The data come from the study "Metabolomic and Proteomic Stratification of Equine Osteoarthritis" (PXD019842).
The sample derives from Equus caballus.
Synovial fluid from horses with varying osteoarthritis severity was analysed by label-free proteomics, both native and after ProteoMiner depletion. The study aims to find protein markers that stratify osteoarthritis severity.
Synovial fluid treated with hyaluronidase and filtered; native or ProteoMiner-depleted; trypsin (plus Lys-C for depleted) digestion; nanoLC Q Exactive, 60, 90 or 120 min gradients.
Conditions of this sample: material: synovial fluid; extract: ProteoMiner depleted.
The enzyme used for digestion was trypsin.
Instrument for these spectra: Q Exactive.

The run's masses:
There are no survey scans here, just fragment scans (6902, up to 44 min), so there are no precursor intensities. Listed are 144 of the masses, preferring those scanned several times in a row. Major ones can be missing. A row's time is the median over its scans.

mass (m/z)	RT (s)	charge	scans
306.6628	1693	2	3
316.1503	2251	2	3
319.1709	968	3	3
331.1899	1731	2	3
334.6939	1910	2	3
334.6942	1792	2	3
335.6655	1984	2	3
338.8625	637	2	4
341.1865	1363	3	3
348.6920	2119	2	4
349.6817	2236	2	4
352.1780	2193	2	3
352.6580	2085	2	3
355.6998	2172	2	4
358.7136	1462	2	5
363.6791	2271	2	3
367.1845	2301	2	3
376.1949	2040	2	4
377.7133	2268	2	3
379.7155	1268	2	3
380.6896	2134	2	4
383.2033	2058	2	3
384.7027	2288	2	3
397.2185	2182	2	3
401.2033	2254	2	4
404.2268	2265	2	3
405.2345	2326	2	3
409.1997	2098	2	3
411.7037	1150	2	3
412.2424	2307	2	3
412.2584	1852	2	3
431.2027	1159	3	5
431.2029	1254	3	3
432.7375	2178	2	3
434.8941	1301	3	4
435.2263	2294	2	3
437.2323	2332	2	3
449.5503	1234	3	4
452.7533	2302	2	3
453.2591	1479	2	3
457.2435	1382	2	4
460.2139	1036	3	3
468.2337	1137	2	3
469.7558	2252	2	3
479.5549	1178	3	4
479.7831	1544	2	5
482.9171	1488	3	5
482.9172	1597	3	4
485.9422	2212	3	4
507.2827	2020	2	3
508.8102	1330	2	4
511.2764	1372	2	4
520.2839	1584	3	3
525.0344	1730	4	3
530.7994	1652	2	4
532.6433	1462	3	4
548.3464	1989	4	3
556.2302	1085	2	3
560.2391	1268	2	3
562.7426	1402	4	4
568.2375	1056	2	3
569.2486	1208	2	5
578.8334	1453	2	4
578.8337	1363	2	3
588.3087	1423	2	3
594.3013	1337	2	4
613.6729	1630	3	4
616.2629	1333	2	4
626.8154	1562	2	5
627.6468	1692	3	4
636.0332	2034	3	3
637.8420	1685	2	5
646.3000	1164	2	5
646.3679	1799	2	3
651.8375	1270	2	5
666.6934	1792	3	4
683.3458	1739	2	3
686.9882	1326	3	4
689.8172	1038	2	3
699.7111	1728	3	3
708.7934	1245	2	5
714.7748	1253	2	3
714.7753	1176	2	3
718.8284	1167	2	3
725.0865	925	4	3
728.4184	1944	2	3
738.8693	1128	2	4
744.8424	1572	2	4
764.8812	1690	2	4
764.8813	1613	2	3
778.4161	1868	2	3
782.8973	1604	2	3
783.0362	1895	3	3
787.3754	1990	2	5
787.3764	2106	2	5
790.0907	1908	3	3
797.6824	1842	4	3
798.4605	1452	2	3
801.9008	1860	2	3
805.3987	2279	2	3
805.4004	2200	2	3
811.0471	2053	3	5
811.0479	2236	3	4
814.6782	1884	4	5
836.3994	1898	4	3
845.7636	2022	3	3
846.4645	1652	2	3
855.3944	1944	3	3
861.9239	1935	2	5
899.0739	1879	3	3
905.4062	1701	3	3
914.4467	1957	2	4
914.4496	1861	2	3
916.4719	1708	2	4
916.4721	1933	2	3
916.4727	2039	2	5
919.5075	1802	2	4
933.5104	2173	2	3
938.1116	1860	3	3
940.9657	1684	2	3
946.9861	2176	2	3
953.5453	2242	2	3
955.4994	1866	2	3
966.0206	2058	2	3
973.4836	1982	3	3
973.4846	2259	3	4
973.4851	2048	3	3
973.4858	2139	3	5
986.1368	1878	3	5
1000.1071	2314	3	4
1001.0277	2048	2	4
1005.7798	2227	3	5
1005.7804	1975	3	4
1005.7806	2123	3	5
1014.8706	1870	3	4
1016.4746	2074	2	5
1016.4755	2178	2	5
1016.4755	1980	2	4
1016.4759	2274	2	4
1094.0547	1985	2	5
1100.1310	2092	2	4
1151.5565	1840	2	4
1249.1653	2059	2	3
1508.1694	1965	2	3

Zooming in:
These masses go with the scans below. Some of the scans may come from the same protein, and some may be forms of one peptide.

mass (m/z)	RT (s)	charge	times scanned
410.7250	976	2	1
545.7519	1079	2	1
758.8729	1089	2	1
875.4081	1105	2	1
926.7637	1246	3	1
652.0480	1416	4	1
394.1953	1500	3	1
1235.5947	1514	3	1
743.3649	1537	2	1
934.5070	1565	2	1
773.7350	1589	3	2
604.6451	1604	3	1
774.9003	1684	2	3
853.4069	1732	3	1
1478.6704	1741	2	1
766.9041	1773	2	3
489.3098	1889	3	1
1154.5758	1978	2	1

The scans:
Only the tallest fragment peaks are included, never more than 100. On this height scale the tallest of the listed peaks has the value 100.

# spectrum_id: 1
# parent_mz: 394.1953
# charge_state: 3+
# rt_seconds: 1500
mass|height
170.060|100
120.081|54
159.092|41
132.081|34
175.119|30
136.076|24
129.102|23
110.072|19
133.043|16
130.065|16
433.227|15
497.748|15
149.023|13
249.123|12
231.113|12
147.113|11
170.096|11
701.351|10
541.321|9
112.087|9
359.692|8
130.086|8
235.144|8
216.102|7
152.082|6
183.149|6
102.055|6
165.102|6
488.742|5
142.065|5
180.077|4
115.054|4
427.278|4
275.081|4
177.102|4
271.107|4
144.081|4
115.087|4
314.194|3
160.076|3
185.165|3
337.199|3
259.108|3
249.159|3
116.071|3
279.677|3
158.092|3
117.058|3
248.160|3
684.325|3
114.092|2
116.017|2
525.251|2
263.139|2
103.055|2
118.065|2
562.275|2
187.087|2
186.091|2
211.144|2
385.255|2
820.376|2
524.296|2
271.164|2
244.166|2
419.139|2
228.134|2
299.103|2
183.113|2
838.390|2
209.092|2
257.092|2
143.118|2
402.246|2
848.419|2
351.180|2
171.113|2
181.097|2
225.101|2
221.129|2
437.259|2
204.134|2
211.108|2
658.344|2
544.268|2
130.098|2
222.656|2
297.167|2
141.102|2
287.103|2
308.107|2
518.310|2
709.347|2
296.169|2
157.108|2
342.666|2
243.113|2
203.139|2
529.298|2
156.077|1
Best candidate: WEFC(+57.02)NLRR
Estimated confidence: 99%
Close rivals: n/a
Identified fragments: 120.081 imm(F), 159.092 imm(W), 175.119 y1, 133.043 imm(C(cam)), 433.227 y6++, 497.748 y7++, 701.351 y5-NH3, 541.321 y4-NH3, 112.087 imm(R-NH3), 359.692 y5++, 102.055 imm(E), 488.742 y7-H2O++, 427.278 y3-NH3, 314.194 y2-NH3, 279.677 y4++, 158.092 y1-NH3, 271.164 y4-NH3++, 848.419 y6-NH3, 351.180 y5-NH3++, 544.268 int(C(+57.02)NLR), 222.656 y3++, 157.108 y1-H2O

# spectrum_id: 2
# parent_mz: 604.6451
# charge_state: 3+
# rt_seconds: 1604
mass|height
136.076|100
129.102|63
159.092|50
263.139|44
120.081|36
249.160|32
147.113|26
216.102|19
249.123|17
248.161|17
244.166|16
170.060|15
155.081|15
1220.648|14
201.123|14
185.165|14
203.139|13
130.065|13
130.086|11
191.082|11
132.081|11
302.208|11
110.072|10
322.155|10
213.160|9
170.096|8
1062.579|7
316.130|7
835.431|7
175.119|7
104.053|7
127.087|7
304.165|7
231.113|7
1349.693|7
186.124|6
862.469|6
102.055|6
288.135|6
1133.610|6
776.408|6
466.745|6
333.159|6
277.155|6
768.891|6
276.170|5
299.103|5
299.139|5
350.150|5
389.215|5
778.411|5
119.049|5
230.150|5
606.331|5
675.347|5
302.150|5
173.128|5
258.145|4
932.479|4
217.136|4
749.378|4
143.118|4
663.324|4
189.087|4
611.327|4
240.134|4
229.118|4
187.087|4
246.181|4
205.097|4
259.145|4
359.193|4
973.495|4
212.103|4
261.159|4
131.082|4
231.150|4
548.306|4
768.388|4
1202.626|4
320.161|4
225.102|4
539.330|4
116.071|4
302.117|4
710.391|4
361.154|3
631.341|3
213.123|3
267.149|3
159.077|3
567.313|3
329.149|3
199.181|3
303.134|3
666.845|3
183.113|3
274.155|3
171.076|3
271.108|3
Best candidate: IYWESASLLRSEETK
Estimated confidence: 99%
Close rivals: n/a
Identified fragments: 136.076 imm(Y), 129.102 y1-H2O, 159.092 imm(W), 249.160 a2, 147.113 y1, 248.161 y2, 1220.648 y11, 130.086 y1-NH3, 1062.579 y9, 1349.693 y12, 862.469 y7, 102.055 imm(E), 288.135 y5-H2O++, 1133.610 y10, 277.155 b2, 768.891 y13++ iso1, 230.150 y2-H2O, 675.347 y12++, 749.378 y6, 259.145 b2-H2O, 359.193 y3-H2O, 768.388 y13++, 1202.626 b10-NH3, 116.071 y2-NH3++, 567.313 y10++

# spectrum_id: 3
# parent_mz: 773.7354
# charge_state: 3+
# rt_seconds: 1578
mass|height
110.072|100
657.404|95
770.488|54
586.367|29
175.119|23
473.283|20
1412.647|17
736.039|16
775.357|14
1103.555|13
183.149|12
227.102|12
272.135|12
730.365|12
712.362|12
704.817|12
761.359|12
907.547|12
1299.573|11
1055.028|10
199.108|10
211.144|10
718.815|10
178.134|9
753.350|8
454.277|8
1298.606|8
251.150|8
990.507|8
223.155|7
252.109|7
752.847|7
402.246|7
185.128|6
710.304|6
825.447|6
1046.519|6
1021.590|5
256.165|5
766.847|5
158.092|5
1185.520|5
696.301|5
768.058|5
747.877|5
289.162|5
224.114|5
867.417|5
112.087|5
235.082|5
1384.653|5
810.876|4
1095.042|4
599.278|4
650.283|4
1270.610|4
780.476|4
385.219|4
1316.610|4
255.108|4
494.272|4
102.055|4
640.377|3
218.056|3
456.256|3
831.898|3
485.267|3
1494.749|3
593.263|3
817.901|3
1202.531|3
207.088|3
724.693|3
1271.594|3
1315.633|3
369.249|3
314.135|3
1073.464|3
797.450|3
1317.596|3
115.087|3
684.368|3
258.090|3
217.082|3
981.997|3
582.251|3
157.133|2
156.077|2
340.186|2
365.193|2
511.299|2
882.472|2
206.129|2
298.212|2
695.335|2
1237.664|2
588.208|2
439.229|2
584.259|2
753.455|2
Best candidate: LPESERLPC(+57.02)SENHLALALNR
Estimated confidence: 99%
Close rivals: n/a
Identified fragments: 110.072 imm(H), 657.404 y6, 770.488 y7, 586.367 y5, 175.119 y1, 473.283 y4, 1412.647 b12, 736.039 y19+++, 775.357 b13++, 1103.555 y19++, 183.149 a2, 227.102 int(PE), 272.135 y2-NH3, 712.362 b6, 907.547 y8, 1055.028 y18++, 199.108 int(PE-CO), 211.144 b2, 454.277 y8++, 1298.606 b11, 251.150 int(HL), 990.507 y17++, 223.155 int(HL-CO), 252.109 int(NH), 402.246 y3, 185.128 int(LA), 825.447 b7, 1046.519 y18-NH3++, 1021.590 y9, 256.165 int(ALA), 766.847 b13-NH3++, 158.092 y1-NH3, 768.058 prec-NH3+++, 747.877 y13++, 289.162 y2, 224.114 int(NH-CO), 867.417 b15++, 112.087 imm(R-NH3), 1384.653 a12, 1095.042 y19-NH3++, 599.278 int(PESER), 1270.610 a11, 385.219 y3-NH3, 102.055 imm(E), 640.377 y6-NH3, 456.256 y4-NH3, 831.898 b14++, 1494.749 y13, 369.249 int(LALA), 314.135 int(PES), 797.450 a7, 684.368 a6, 258.090 int(PC(+57.02)), 217.082 int(ES), 981.997 y17-NH3++, 157.133 int(LA-CO), 340.186 b3, 365.193 int(NHL), 511.299 y9++, 882.472 y15++, 298.212 int(LAL), 695.335 b6-NH3, 1237.664 y11, 588.208 int(PC(+57.02)SEN), 753.455 y7-NH3

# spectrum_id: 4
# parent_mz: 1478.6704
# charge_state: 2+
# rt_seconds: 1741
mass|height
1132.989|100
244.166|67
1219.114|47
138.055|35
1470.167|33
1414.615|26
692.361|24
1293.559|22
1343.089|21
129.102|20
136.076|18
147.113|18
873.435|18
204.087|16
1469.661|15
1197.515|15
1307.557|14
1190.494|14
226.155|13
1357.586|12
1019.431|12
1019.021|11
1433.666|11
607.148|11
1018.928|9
Best candidate: C(+39.99)C(+57.02)TDSLAERRPC(+57.02)FSALELDEGYVPK
Estimated confidence: 40%
Close rivals: n/a
Identified fragments: 1132.989 b19++, 244.166 y2, 1219.114 y21++, 1470.167 prec-NH3++, 692.361 y6, 129.102 y1-H2O, 136.076 imm(Y), 147.113 y1, 1469.661 prec-H2O++, 1197.515 b20++, 1307.557 b22++, 226.155 y2-H2O, 1019.431 b17++ iso1, 1019.021 y17++, 607.148 b5, 1018.928 b17++

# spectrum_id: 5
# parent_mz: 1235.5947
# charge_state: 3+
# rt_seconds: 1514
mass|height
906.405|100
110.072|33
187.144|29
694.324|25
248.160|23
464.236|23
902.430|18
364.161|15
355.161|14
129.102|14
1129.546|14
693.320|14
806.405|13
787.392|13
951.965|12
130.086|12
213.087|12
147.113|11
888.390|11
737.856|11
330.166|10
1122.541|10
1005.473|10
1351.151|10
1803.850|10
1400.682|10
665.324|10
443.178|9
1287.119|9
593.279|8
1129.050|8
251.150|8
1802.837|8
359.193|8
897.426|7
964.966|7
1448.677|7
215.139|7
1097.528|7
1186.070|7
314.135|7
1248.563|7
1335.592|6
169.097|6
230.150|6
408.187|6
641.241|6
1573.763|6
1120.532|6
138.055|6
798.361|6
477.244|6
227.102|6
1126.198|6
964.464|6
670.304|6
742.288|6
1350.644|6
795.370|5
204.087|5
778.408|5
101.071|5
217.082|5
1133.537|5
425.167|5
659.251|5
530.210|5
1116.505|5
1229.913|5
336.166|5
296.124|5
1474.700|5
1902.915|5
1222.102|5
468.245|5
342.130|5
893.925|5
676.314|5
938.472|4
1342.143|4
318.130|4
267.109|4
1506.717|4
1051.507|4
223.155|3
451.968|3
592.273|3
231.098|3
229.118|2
Best candidate: TLDPEHLGQNGVQREEVPAADLSDQVPDTESETK
Estimated confidence: 99%
Close rivals: n/a
Identified fragments: 906.405 y8, 110.072 imm(H), 187.144 a2, 694.324 y6, 248.160 y2, 464.236 y4, 902.430 b16++, 364.161 int(PEH), 355.161 int(PAAD), 129.102 y1-H2O, 1129.546 b21++ iso1, 693.320 b6, 806.405 b7, 951.965 b17++, 130.086 y1-NH3, 213.087 int(DP), 147.113 y1, 888.390 y8-H2O, 330.166 b3, 1005.473 y9, 1351.151 b25++ iso1, 1803.850 b16, 665.324 a6, 443.178 int(PDTE), 593.279 y5, 1129.050 b21++, 251.150 int(HL), 1802.837 y17, 359.193 y3-H2O, 1448.677 y13, 215.139 b2, 314.135 int(PDT), 1248.563 y11, 1335.592 y12, 169.097 int(PA), 230.150 y2-H2O, 1120.532 b21-NH3++, 477.244 int(PEHL), 227.102 int(PE), 1350.644 b25++, 778.408 a7, 101.071 imm(Q), 217.082 int(DT), 1133.537 y10, 659.251 int(PDTESE), 530.210 int(PDTES), 1116.505 y10-NH3, 1229.913 prec-NH3+++, 296.124 int(PDT-H2O), 1902.915 b17, 468.245 int(PAADL), 342.130 int(DPE), 893.925 b16-NH3++, 676.314 y6-H2O, 1342.143 b25-NH3++, 318.130 int(TES), 267.109 int(EH), 1506.717 y28++, 223.155 int(HL-CO), 231.098 int(TE), 229.118 int(LD)

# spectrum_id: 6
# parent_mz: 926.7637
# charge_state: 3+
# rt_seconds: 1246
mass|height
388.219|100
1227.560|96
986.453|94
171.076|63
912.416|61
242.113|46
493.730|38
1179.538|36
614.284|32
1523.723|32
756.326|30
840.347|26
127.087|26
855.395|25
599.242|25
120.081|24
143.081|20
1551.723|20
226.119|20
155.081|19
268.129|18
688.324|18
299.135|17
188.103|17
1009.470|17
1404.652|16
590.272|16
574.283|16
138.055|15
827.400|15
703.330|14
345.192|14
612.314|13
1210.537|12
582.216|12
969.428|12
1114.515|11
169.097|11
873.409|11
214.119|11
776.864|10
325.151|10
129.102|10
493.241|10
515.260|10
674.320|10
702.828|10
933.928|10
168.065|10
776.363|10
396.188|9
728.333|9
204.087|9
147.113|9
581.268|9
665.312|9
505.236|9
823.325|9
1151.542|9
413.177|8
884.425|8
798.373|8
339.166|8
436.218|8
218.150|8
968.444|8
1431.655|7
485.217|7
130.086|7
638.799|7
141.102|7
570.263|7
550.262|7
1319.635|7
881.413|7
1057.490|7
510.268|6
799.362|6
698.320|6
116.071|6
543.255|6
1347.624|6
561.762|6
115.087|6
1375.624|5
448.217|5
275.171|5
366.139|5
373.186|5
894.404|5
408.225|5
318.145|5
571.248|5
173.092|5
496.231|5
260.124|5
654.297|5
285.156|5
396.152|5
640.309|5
Best candidate: GGP(+15.99)GERGEVGPP(+15.99)GPAGFP(+15.99)GAP(+15.99)GQNGEP(+15.99)GAK
Estimated confidence: 70%
Close rivals: n/a
Identified fragments: 388.219 y4, 1227.560 y13, 986.453 y10, 171.076 int(GP(+15.99)), 912.416 b10, 242.113 int(P(+15.99)GA), 493.730 y10++, 1179.538 b13, 614.284 y13++, 1523.723 a17, 756.326 b8, 127.087 int(GP-CO), 855.395 b9, 599.242 int(P(+15.99)GQNGE), 120.081 imm(F), 143.081 int(GP(+15.99)-CO), 1551.723 b17, 226.119 int(GPA), 155.081 int(GP), 268.129 int(GPP(+15.99)), 688.324 y7, 299.135 int(P(+15.99)GQ), 1009.470 b11, 1404.652 b16, 590.272 b13++, 574.283 y6, 827.400 a9, 703.330 b16++ iso1, 1210.537 y13-NH3, 969.428 y10-NH3, 1114.515 y12, 169.097 int(PA), 873.409 y9, 776.864 b17++ iso1, 325.151 int(GPP(+15.99)G), 129.102 y1-H2O, 493.241 int(PP(+15.99)GPAG), 674.320 b15++, 702.828 b16++, 933.928 y20++, 776.363 b17++, 396.188 int(P(+15.99)GPAG), 728.333 a8, 147.113 y1, 581.268 b13-H2O++, 665.312 b15-H2O++, 505.236 b11++, 1151.542 a13, 413.177 int(P(+15.99)GQN), 884.425 a10, 798.373 y8-H2O, 339.166 int(P(+15.99)GPA), 436.218 int(PP(+15.99)GPA), 218.150 y2, 968.444 y10-H2O, 1431.655 y15, 485.217 y10-NH3++, 130.086 y1-NH3, 638.799 b14++, 141.102 int(PA-CO), 570.263 b6, 1319.635 a15, 1057.490 y11, 799.362 y8-NH3, 543.255 int(P(+15.99)GPAGF), 1347.624 b15, 561.762 b12++, 275.171 y3, 373.186 int(PAGF), 894.404 b10-H2O, 318.145 int(GFP(+15.99)), 496.231 b11-H2O++, 396.152 b5-H2O

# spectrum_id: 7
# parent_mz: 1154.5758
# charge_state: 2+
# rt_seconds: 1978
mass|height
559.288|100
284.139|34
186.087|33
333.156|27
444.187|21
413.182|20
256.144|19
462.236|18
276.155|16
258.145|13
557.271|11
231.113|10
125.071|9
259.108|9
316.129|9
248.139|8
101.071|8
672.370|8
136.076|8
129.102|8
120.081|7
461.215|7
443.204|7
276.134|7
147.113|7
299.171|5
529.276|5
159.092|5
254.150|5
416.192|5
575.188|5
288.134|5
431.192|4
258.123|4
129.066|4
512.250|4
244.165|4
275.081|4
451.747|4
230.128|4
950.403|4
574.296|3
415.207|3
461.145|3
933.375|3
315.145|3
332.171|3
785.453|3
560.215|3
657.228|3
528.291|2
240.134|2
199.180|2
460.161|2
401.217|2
Best candidate: QFGQILNC(+57.02)NADVYLIPWEK
Estimated confidence: 99%
Close rivals: n/a
Identified fragments: 559.288 y4, 284.139 int(PW), 186.087 int(GQ), 333.156 b3, 444.187 b4-NH3, 413.182 int(PWE), 256.144 int(PW-CO), 462.236 y3, 276.155 y2, 258.145 y2-H2O, 557.271 b5-NH3, 259.108 b2-NH3, 316.129 b3-NH3, 248.139 a2, 101.071 a1, 672.370 y5, 136.076 imm(Y), 129.102 y1-H2O, 120.081 imm(F), 461.215 b4, 443.204 b4-H2O, 276.134 b2, 147.113 y1, 299.171 int(GQI), 159.092 imm(W), 258.123 b2-H2O, 275.081 int(NC(+57.02)), 574.296 b5, 461.145 int(C(+57.02)NAD), 315.145 b3-H2O, 785.453 y6, 460.161 int(NC(+57.02)NA)

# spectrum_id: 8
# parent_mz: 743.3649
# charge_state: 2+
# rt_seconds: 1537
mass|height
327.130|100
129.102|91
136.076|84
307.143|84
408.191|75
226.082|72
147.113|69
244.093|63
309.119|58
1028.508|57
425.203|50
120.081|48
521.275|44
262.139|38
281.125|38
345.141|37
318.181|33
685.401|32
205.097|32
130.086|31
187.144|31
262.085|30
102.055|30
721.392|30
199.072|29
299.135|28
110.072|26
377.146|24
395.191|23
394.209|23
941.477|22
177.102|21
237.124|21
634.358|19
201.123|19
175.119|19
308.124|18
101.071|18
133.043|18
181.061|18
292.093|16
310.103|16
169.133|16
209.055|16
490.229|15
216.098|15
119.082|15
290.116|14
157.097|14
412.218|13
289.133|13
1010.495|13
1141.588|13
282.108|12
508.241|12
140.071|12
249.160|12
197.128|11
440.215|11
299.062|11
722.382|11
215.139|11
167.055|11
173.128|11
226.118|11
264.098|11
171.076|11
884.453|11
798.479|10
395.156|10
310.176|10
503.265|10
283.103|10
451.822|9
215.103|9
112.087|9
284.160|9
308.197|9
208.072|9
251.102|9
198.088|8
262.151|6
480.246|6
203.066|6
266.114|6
Best candidate: ENTISGYSLLTC(+57.02)K
Estimated confidence: 99%
Close rivals: n/a
Identified fragments: 327.130 b3-H2O, 129.102 y1-H2O, 136.076 imm(Y), 307.143 y2, 408.191 y3, 226.082 b2-H2O, 147.113 y1, 244.093 b2, 1028.508 y9, 521.275 y4, 345.141 b3, 130.086 y1-NH3, 187.144 int(TI-CO), 262.085 int(TC(+57.02)), 102.055 a1, 721.392 y6, 941.477 y8, 634.358 y5, 201.123 int(IS), 308.124 int(SGY), 133.043 imm(C(cam)), 216.098 a2, 290.116 y2-NH3, 289.133 y2-H2O, 1010.495 y9-H2O, 1141.588 y10, 197.128 int(TI-H2O), 440.215 b4-H2O, 215.139 int(TI), 173.128 int(IS-CO), 884.453 y7, 395.156 int(SGYS), 503.265 y4-H2O, 251.102 int(YS)

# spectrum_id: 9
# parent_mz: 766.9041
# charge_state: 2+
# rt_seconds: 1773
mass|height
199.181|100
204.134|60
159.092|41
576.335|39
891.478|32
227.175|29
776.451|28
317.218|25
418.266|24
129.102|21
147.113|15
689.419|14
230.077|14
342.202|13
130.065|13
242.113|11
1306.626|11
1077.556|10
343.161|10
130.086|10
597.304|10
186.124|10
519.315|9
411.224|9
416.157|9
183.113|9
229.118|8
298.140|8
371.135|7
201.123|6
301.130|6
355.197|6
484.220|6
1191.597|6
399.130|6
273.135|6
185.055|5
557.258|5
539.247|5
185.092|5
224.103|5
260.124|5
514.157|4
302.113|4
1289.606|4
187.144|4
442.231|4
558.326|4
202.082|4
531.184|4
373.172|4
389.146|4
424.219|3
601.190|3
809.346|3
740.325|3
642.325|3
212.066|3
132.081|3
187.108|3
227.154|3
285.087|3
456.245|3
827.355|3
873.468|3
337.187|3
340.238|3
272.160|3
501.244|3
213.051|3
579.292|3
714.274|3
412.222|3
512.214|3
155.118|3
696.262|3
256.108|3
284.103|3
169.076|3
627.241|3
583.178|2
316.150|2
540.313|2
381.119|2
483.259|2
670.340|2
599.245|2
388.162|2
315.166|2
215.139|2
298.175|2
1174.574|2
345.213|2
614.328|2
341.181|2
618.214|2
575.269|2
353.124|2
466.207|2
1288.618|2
Best candidate: LLDNWDSLGTTLGK
Estimated confidence: 99%
Close rivals: n/a
Identified fragments: 199.181 a2, 204.134 y2, 159.092 imm(W), 576.335 y6, 891.478 y9, 227.175 b2, 776.451 y8, 317.218 y3, 418.266 y4, 129.102 y1-H2O, 147.113 y1, 689.419 y7, 230.077 int(DN), 342.202 b3, 242.113 int(GTT-H2O), 1306.626 y12, 1077.556 y10, 343.161 int(LDN), 130.086 y1-NH3, 186.124 y2-H2O, 519.315 y5, 416.157 int(DNW), 183.113 int(SL-H2O), 229.118 int(LD), 298.140 int(DSL-H2O), 371.135 int(WDS-H2O), 201.123 int(SL), 301.130 int(NW), 1191.597 y11, 273.135 int(NW-CO), 260.124 int(GTT), 302.113 int(WD), 1289.606 y12-NH3, 187.144 int(TL-CO), 558.326 y6-H2O, 202.082 int(DN-CO), 531.184 int(DNWD), 373.172 int(DSLG), 389.146 int(WDS), 740.325 b6-NH3, 642.325 b5, 187.108 y2-NH3, 456.245 b4, 827.355 b7-NH3, 873.468 y9-H2O, 272.160 int(LGT), 316.150 int(DSL), 215.139 int(TL), 1174.574 y11-NH3, 345.213 y7++, 614.328 a5, 1288.618 y12-H2O

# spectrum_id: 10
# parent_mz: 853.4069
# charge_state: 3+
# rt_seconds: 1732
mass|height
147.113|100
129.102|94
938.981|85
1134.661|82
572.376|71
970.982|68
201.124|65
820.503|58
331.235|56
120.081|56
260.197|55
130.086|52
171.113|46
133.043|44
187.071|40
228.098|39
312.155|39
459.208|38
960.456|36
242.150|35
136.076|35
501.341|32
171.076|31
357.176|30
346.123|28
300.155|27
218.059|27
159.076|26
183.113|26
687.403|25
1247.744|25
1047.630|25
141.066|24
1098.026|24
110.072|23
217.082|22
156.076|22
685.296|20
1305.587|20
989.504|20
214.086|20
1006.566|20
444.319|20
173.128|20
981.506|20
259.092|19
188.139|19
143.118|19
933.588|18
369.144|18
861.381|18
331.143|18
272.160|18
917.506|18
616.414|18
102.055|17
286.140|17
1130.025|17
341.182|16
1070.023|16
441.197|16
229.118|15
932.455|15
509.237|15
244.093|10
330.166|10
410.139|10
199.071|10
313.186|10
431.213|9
Best candidate: ADIGC(+57.02)TPGSGRDYAGVFM(+15.99)DAGLALK
Estimated confidence: 99%
Close rivals: n/a
Identified fragments: 147.113 y1, 129.102 y1-H2O, 938.981 y19-CH4SO++, 572.376 y6, 970.982 y19++, 331.235 y3, 120.081 imm(F), 260.197 y2, 130.086 y1-NH3, 133.043 imm(C(cam)), 187.071 b2, 242.150 int(AGL), 136.076 imm(Y), 501.341 y5, 357.176 b4, 300.155 b3, 159.076 a2, 687.403 y7, 1098.026 y22-CH4SO++, 444.319 y4, 981.506 y9, 331.143 int(IGC(+57.02)), 272.160 a3, 917.506 y9-CH4SO, 286.140 int(DIG), 1130.025 y22++, 244.093 int(DAG), 410.139 int(FM(+15.99)D), 313.186 int(AGLA)

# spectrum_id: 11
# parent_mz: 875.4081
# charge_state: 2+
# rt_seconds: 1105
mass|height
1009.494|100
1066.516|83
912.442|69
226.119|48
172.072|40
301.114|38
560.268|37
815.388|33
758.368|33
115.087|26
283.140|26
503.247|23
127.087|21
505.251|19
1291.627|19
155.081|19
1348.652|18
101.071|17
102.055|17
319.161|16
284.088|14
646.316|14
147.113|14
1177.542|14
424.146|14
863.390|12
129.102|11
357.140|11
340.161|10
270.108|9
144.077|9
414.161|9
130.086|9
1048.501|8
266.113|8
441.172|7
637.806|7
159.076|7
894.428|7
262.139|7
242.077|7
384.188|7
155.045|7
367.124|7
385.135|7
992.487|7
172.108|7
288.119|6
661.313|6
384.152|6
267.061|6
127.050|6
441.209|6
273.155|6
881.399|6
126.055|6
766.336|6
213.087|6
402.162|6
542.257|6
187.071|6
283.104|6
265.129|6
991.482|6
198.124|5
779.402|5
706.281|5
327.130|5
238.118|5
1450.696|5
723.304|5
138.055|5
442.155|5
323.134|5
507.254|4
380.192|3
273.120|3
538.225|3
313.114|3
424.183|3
Best candidate: NGETGPQGPPGPTGPSGDK
Estimated confidence: 99%
Close rivals: n/a
Identified fragments: 1009.494 y11, 1066.516 y12, 912.442 y10, 226.119 int(PQ), 172.072 b2, 301.114 b3, 560.268 y6, 815.388 y9, 758.368 y8, 283.140 int(GPQ), 503.247 y5, 127.087 int(GP-CO), 505.251 y11++, 1291.627 y14, 155.081 int(GP), 1348.652 y15, 101.071 imm(Q), 102.055 imm(E), 319.161 y3, 284.088 b3-NH3, 646.316 y14++, 147.113 y1, 1177.542 y13-NH3, 129.102 y1-H2O, 357.140 int(PSGD), 340.161 int(GPQG), 270.108 int(GET-H2O), 144.077 a2, 130.086 y1-NH3, 1048.501 y12-H2O, 441.172 b5-H2O, 637.806 y14-NH3++, 159.076 int(TG), 894.428 y10-H2O, 262.139 y2, 384.188 int(TGPQ), 155.045 b2-NH3, 385.135 b4-NH3, 992.487 y11-H2O iso1, 288.119 int(GET), 661.313 y7, 384.152 b4-H2O, 402.162 b4, 542.257 y6-H2O, 187.071 int(GE), 283.104 b3-H2O, 991.482 y11-H2O, 198.124 int(PQ-CO), 723.304 b8-H2O, 442.155 b5-NH3, 507.254 int(PPGPTG), 380.192 int(PQGP), 273.120 a3, 538.225 b6-H2O

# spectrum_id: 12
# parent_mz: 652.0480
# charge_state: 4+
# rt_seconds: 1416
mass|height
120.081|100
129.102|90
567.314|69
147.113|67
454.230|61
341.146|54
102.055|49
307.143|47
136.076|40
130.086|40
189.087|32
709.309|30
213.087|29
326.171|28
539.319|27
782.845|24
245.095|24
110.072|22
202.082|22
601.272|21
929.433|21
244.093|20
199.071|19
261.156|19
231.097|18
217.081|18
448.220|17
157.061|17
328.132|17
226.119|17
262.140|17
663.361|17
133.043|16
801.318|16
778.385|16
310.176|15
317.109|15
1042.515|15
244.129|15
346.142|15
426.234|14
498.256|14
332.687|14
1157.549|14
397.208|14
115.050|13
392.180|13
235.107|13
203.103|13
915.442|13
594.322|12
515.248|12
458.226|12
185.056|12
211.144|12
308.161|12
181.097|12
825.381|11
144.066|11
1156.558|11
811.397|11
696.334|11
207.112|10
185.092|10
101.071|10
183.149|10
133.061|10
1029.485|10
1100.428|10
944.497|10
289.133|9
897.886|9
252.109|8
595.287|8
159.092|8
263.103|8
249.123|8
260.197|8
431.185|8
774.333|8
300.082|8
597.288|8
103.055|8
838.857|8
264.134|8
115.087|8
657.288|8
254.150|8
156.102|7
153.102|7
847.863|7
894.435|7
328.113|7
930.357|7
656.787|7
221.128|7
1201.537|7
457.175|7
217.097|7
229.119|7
Best candidate: LPDQLPM(+15.99)TEFSEGDNHDRTVC(+57.02)K
Estimated confidence: 99%
Close rivals: n/a
Identified fragments: 120.081 imm(F), 129.102 y1-H2O, 567.314 b5, 147.113 y1, 454.230 b4, 341.146 int(PDQ), 102.055 imm(E), 307.143 y2, 130.086 y1-NH3, 709.309 y12++, 326.171 b3, 539.319 a5, 782.845 y13++, 110.072 imm(H), 601.272 y10++, 328.132 int(PM(+15.99)T-H2O), 663.361 y5, 133.043 imm(C(cam)), 778.385 y6, 346.142 int(PM(+15.99)T), 426.234 a4, 915.442 y7, 515.248 y8++, 458.226 y7++, 211.144 b2, 308.161 b3-H2O, 811.397 b7, 101.071 imm(Q), 183.149 a2, 1029.485 y8, 289.133 y2-H2O, 897.886 y15++, 774.333 y13-NH3++, 838.857 y14-NH3++, 657.288 y11-H2O++ iso1, 894.435 b8-H2O, 656.787 y11-H2O++, 1201.537 y10

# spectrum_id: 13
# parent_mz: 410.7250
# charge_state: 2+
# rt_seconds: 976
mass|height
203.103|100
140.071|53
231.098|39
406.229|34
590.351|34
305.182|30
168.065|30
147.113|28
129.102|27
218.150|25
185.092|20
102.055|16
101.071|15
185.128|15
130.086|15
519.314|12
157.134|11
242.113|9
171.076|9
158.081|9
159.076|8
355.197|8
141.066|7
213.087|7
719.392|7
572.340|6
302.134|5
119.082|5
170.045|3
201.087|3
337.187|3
Best candidate: TEALTSAK
Estimated confidence: 99%
Close rivals: n/a
Identified fragments: 203.103 a2, 231.098 b2, 406.229 y4, 590.351 y6, 305.182 y3, 147.113 y1, 129.102 y1-H2O, 218.150 y2, 102.055 imm(E), 185.128 int(AL), 130.086 y1-NH3, 519.314 y5, 157.134 int(AL-CO), 159.076 int(SA), 141.066 int(SA-H2O), 213.087 b2-H2O, 719.392 y7, 572.340 y6-H2O, 302.134 b3, 201.087 int(EA)

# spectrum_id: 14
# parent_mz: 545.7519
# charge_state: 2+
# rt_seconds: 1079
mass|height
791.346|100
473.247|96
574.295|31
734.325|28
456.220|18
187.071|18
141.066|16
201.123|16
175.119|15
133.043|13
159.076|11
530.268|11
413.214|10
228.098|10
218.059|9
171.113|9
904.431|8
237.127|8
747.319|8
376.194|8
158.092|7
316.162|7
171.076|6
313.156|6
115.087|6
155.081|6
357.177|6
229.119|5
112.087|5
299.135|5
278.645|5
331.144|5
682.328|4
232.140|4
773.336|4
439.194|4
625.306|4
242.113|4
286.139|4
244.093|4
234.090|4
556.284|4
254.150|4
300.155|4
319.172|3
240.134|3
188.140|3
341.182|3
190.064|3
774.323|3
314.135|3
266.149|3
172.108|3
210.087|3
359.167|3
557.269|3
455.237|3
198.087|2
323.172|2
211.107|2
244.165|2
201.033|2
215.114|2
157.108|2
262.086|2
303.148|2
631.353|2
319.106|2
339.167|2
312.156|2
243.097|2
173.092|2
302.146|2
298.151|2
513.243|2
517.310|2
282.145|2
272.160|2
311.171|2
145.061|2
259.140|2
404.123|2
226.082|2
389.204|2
Relative to scan 10, this peptide measures about 1467.71 Da lighter. Recurring here: that scan's b2, b3 and b4. Shifted by that mass, divided by the ion's charge: that scan's y19++ to 237.127 (y5++ here).
Best candidate: ADIGC(+57.02)TPGSGR
Estimated confidence: 99%
Close rivals: n/a
Identified fragments: 791.346 y8, 473.247 y5, 574.295 y6, 734.325 y7, 456.220 y5-NH3, 187.071 b2, 201.123 int(DI-CO), 175.119 y1, 133.043 imm(C(cam)), 159.076 a2, 218.059 int(GC(+57.02)), 171.113 int(IG), 904.431 y9, 237.127 y5++, 376.194 y4, 158.092 y1-NH3, 155.081 int(PG), 357.177 b4, 229.119 int(DI), 112.087 imm(R-NH3), 299.135 int(PGSG), 278.645 y6-H2O++, 331.144 int(IGC(+57.02)), 232.140 y2, 773.336 y8-H2O, 242.113 int(PGS), 286.139 int(DIG), 234.090 int(C(+57.02)T-CO), 556.284 y6-H2O, 300.155 b3, 319.172 y3, 190.064 int(GC(+57.02)-CO), 774.323 y8-NH3, 359.167 y4-NH3, 557.269 y6-NH3, 455.237 y5-H2O, 215.114 y2-NH3, 157.108 y1-H2O, 262.086 int(C(+57.02)T), 319.106 int(GC(+57.02)T), 339.167 b4-H2O, 302.146 y3-NH3, 282.145 b3-H2O, 272.160 a3, 145.061 int(GS)

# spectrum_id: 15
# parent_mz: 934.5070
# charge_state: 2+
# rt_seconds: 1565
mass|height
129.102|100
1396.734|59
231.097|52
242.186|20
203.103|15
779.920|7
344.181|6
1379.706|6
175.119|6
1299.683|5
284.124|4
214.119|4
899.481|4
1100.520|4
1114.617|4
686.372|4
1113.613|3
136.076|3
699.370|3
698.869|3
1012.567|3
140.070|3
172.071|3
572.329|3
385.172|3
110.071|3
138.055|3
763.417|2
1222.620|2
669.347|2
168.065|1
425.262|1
Best candidate: TELKPGETLNVNFHLR
Estimated confidence: 99%
Close rivals: n/a
Identified fragments: 1396.734 y12, 231.097 b2, 242.186 int(LK), 203.103 a2, 344.181 b3, 1379.706 y12-NH3, 175.119 y1, 1299.683 y11, 284.124 int(PGE), 214.119 int(NV), 899.481 y7, 1114.617 y9 iso1, 686.372 y5, 1113.613 y9, 699.370 y12++ iso1, 698.869 y12++, 1012.567 y8, 572.329 y4, 385.172 int(PGET), 110.071 imm(H), 669.347 y5-NH3, 425.262 y3

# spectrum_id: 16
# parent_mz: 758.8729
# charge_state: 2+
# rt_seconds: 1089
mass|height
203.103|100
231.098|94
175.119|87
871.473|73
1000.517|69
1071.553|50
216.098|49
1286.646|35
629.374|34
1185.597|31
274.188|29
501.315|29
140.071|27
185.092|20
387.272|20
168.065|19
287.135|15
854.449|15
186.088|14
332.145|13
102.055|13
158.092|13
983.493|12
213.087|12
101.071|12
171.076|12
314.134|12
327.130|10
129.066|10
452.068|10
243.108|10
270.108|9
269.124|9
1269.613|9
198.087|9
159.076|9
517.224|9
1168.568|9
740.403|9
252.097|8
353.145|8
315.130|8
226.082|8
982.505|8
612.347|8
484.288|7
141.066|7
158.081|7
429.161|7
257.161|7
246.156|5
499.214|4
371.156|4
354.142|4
Best candidate: TETNAENQQNLVR
Estimated confidence: 99%
Close rivals: n/a
Identified fragments: 203.103 a2, 231.098 b2, 175.119 y1, 871.473 y7, 1000.517 y8, 1071.553 y9, 216.098 int(TN), 1286.646 y11, 629.374 y5, 1185.597 y10, 274.188 y2, 501.315 y4, 387.272 y3, 287.135 int(TNA), 854.449 y7-NH3, 186.088 int(NA), 332.145 b3, 102.055 imm(E), 158.092 y1-NH3, 983.493 y8-NH3, 213.087 b2-H2O, 101.071 imm(Q), 314.134 b3-H2O, 243.108 int(NQ), 269.124 int(TNA-H2O), 1269.613 y11-NH3, 198.087 int(TN-H2O), 517.224 b5, 1168.568 y10-NH3, 740.403 y6-NH3, 315.130 int(NAE), 982.505 y8-H2O, 612.347 y5-NH3, 484.288 y4-NH3, 429.161 b4-NH3, 257.161 y2-NH3, 499.214 b5-H2O

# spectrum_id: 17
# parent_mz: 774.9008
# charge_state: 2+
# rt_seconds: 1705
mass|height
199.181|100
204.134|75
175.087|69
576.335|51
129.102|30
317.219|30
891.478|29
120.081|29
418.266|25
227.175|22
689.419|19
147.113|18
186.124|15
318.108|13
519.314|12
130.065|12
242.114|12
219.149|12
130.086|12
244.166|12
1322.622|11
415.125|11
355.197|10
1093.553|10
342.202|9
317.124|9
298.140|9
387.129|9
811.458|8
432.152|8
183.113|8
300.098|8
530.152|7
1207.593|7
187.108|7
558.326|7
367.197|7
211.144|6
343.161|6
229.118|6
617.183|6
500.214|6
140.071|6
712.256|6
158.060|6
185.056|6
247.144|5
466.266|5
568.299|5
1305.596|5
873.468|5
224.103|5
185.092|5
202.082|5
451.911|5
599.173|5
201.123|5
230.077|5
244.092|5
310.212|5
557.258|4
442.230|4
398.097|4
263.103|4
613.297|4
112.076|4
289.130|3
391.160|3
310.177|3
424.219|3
Compared with scan 9, this peptide measures about 15.99 Da heavier. Recurring here: that scan's y1, y2, y3, y4, y5, y6, y7 and y9. Moved by the same mass: that scan's y10 to 1093.553, y11 to 1207.593, y12 to 1322.622.
Best candidate: LLDNW(+15.99)DSLGTTLGK
Estimated confidence: 90%
Close rivals: n/a
Identified fragments: 199.181 a2, 204.134 y2, 576.335 y6, 129.102 y1-H2O, 317.219 y3, 891.478 y9, 418.266 y4, 227.175 b2, 689.419 y7, 147.113 y1, 186.124 y2-H2O, 318.108 int(W(+15.99)D), 519.314 y5, 130.086 y1-NH3, 1322.622 y12, 1093.553 y10, 342.202 b3, 317.124 int(NW(+15.99)), 432.152 int(DNW(+15.99)), 183.113 int(SL-H2O), 1207.593 y11, 187.108 y2-NH3, 558.326 y6-H2O, 343.161 int(LDN), 229.118 int(LD), 1305.596 y12-NH3, 873.468 y9-H2O, 202.082 int(DN-CO), 201.123 int(SL), 230.077 int(DN), 289.130 int(NW(+15.99)-CO)

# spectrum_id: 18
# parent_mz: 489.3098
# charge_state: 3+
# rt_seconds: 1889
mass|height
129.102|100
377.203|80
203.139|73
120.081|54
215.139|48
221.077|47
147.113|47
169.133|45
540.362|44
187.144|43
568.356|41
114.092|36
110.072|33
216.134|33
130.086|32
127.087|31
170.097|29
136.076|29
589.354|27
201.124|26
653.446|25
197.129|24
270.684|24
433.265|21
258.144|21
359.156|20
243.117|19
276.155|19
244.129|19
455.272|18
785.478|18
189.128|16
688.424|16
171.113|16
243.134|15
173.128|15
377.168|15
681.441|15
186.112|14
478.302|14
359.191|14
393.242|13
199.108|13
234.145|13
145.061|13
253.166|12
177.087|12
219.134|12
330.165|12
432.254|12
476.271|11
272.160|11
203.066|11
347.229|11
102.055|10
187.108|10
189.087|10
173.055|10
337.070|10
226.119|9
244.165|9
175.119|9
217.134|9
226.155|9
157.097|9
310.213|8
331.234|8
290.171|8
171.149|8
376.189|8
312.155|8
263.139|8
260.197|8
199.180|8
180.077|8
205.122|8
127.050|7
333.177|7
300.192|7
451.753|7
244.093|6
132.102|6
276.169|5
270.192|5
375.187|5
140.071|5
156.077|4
Best candidate: LRQGLLPVLESLK
Estimated confidence: 99%
Close rivals: n/a
Identified fragments: 129.102 y1-H2O, 147.113 y1, 540.362 a5, 568.356 b5, 130.086 y1-NH3, 127.087 b2-NH3++, 589.354 y5, 653.446 a6, 455.272 b4, 785.478 y7, 688.424 y6, 681.441 b6, 393.242 y7++, 253.166 b2-NH3, 219.134 b4-H2O++, 476.271 y4, 347.229 y3, 102.055 imm(E), 260.197 y2, 276.169 b5-NH3++, 270.192 b2

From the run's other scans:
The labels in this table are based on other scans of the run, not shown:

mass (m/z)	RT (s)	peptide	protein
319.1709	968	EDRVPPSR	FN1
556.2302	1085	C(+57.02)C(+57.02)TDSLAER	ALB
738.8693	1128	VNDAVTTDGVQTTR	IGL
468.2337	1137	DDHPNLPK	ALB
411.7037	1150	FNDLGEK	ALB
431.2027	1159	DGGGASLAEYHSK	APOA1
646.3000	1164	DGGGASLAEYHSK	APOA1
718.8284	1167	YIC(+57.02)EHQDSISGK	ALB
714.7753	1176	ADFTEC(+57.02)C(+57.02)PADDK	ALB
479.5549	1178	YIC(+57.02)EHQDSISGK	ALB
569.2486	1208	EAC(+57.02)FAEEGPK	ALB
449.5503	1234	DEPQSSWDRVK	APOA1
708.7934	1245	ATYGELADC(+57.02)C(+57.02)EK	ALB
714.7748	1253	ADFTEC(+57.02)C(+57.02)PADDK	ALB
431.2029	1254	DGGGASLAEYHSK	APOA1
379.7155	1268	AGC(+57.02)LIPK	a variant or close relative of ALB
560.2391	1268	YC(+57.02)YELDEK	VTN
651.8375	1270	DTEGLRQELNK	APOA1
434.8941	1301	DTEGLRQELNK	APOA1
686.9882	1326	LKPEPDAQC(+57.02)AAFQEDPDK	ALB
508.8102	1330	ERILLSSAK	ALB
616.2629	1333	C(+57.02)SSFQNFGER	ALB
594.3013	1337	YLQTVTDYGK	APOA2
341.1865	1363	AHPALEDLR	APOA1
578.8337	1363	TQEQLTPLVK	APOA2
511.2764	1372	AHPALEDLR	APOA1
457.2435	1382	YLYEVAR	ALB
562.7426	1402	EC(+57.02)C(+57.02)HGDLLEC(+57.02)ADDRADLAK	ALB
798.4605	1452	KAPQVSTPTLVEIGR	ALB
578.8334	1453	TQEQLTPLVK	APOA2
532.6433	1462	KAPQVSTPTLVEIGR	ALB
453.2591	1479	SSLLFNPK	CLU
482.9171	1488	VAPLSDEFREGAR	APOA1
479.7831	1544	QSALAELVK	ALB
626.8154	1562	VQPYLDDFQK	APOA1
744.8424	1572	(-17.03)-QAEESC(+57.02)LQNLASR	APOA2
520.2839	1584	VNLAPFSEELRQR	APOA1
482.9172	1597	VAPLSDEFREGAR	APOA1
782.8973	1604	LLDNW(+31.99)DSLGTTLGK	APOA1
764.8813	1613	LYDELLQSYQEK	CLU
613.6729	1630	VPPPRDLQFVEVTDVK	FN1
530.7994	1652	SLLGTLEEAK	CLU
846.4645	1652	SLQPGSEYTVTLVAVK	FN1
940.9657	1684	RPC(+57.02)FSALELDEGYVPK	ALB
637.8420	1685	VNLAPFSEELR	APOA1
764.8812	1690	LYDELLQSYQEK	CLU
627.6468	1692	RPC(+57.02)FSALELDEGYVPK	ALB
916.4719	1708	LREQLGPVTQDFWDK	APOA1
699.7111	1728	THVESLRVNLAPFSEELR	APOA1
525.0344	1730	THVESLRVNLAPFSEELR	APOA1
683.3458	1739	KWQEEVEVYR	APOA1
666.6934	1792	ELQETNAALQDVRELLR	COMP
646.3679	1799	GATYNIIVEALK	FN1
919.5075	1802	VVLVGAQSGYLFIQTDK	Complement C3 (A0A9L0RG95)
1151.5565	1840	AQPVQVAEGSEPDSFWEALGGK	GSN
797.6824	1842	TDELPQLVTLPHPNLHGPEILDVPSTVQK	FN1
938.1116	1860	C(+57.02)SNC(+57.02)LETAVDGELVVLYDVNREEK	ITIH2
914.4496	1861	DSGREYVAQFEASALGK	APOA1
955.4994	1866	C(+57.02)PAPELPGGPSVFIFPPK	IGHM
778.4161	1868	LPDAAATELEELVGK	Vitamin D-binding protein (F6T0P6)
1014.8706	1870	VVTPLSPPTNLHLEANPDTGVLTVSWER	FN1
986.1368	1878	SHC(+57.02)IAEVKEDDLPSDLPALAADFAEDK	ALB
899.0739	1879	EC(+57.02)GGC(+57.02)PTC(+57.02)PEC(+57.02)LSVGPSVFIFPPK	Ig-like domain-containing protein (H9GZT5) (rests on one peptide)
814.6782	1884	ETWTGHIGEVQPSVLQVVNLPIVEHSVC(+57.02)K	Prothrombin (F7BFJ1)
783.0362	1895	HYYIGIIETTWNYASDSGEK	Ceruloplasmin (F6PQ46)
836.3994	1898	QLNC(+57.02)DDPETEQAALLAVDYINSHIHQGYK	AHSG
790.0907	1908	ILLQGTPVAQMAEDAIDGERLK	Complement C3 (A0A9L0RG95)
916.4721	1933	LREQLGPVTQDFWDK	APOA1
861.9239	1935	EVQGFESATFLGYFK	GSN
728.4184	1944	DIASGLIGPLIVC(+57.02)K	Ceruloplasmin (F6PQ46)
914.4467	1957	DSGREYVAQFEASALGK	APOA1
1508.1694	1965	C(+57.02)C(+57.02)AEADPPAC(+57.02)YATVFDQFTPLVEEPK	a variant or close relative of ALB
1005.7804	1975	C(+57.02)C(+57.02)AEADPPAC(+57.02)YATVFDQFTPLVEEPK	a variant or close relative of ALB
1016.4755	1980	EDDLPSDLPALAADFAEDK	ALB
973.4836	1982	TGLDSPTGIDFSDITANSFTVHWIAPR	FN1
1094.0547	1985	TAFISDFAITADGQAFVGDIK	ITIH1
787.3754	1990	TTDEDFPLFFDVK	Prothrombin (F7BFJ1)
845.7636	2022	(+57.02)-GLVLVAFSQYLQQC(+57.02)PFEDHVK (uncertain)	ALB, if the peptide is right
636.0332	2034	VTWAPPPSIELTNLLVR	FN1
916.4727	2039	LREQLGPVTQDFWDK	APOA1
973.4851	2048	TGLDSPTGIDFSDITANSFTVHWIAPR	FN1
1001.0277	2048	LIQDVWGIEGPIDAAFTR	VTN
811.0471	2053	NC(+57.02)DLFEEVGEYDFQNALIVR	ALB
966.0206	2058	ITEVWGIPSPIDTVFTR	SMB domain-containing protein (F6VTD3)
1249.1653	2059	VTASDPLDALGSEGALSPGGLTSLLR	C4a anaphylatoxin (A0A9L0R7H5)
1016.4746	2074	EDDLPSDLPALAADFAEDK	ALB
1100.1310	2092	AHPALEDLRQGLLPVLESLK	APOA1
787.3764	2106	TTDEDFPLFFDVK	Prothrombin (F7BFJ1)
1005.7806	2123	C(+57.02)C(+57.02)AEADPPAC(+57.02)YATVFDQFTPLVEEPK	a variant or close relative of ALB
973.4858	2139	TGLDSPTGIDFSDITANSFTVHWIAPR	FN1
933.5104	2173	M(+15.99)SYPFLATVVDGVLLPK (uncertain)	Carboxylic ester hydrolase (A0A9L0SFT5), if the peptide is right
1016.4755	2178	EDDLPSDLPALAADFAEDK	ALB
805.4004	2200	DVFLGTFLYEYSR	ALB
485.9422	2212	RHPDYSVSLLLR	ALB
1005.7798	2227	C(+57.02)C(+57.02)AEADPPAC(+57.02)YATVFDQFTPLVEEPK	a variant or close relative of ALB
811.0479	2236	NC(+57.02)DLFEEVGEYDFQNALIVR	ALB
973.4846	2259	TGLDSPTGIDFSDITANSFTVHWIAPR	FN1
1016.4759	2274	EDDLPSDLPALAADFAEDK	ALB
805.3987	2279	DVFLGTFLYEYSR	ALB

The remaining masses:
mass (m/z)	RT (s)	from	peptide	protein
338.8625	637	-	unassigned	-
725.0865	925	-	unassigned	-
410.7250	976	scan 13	TEALTSAK	GSN
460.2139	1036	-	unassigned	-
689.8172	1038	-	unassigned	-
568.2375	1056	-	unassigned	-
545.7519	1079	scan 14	ADIGC(+57.02)TPGSGR	Complement C3 (A0A9L0RG95)
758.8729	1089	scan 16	TETNAENQQNLVR	F10
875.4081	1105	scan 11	NGETGPQGPPGPTGPSGDK	COL3A1
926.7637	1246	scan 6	GGP(+15.99)GERGEVGPP(+15.99)GPAGFP(+15.99)GAP(+15.99)GQNGEP(+15.99)GAK (uncertain)	COL3A1, if the peptide is right
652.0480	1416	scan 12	LPDQLPM(+15.99)TEFSEGDNHDRTVC(+57.02)K	CLU
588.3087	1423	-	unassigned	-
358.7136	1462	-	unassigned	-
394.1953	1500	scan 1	WEFC(+57.02)NLRR	PLG
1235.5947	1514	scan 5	TLDPEHLGQNGVQREEVPAADLSDQVPDTESETK	Complement C3 (A0A9L0RG95)
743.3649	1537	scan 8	ENTISGYSLLTC(+57.02)K	KLKB1
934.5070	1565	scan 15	TELKPGETLNVNFHLR	Complement C3 (A0A9L0RG95)
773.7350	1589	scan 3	LPESERLPC(+57.02)SENHLALALNR	ALB
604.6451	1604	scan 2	IYWESASLLRSEETK	Complement C3 (A0A9L0RG95)
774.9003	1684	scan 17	LLDNW(+15.99)DSLGTTLGK	APOA1
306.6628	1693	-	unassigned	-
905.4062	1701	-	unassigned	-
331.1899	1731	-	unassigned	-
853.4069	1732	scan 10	ADIGC(+57.02)TPGSGRDYAGVFM(+15.99)DAGLALK	Complement C3 (A0A9L0RG95)
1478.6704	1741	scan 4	C(+39.99)C(+57.02)TDSLAERRPC(+57.02)FSALELDEGYVPK (only a guess)	ALB, if the peptide is right
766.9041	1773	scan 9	LLDNWDSLGTTLGK	APOA1
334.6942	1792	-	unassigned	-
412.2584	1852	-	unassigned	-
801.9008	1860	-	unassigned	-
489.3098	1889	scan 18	LRQGLLPVLESLK	APOA1
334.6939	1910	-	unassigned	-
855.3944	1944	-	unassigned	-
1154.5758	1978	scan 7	QFGQILNC(+57.02)NADVYLIPWEK	KNG1
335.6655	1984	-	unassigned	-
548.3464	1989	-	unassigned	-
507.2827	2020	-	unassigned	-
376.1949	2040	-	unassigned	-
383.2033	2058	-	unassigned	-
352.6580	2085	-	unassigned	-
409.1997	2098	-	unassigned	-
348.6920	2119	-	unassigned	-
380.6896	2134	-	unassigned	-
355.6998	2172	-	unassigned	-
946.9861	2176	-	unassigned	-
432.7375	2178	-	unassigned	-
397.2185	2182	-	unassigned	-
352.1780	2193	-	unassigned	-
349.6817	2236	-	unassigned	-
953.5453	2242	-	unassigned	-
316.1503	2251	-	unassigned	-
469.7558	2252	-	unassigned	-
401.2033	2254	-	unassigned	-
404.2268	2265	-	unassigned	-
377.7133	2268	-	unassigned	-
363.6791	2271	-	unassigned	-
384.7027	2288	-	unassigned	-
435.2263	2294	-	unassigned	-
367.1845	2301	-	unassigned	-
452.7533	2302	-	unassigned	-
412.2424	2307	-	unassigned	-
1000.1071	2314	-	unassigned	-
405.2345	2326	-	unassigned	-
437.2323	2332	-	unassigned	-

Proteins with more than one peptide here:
- Scans 2, 5, 10, 14 and 15: 5 peptides of Complement C3 (C3, A0A9L0RG95). These scans cover residues 535-550, 695-719, 1019-1052 and 1384-1398 of its 1736 residues.
- Scans 9, 17 and 18: 2 peptides of Apolipoprotein A-I (APOA1, A0A9L0RR06). These scans cover residues 69-82 and 222-234 of its 251 residues.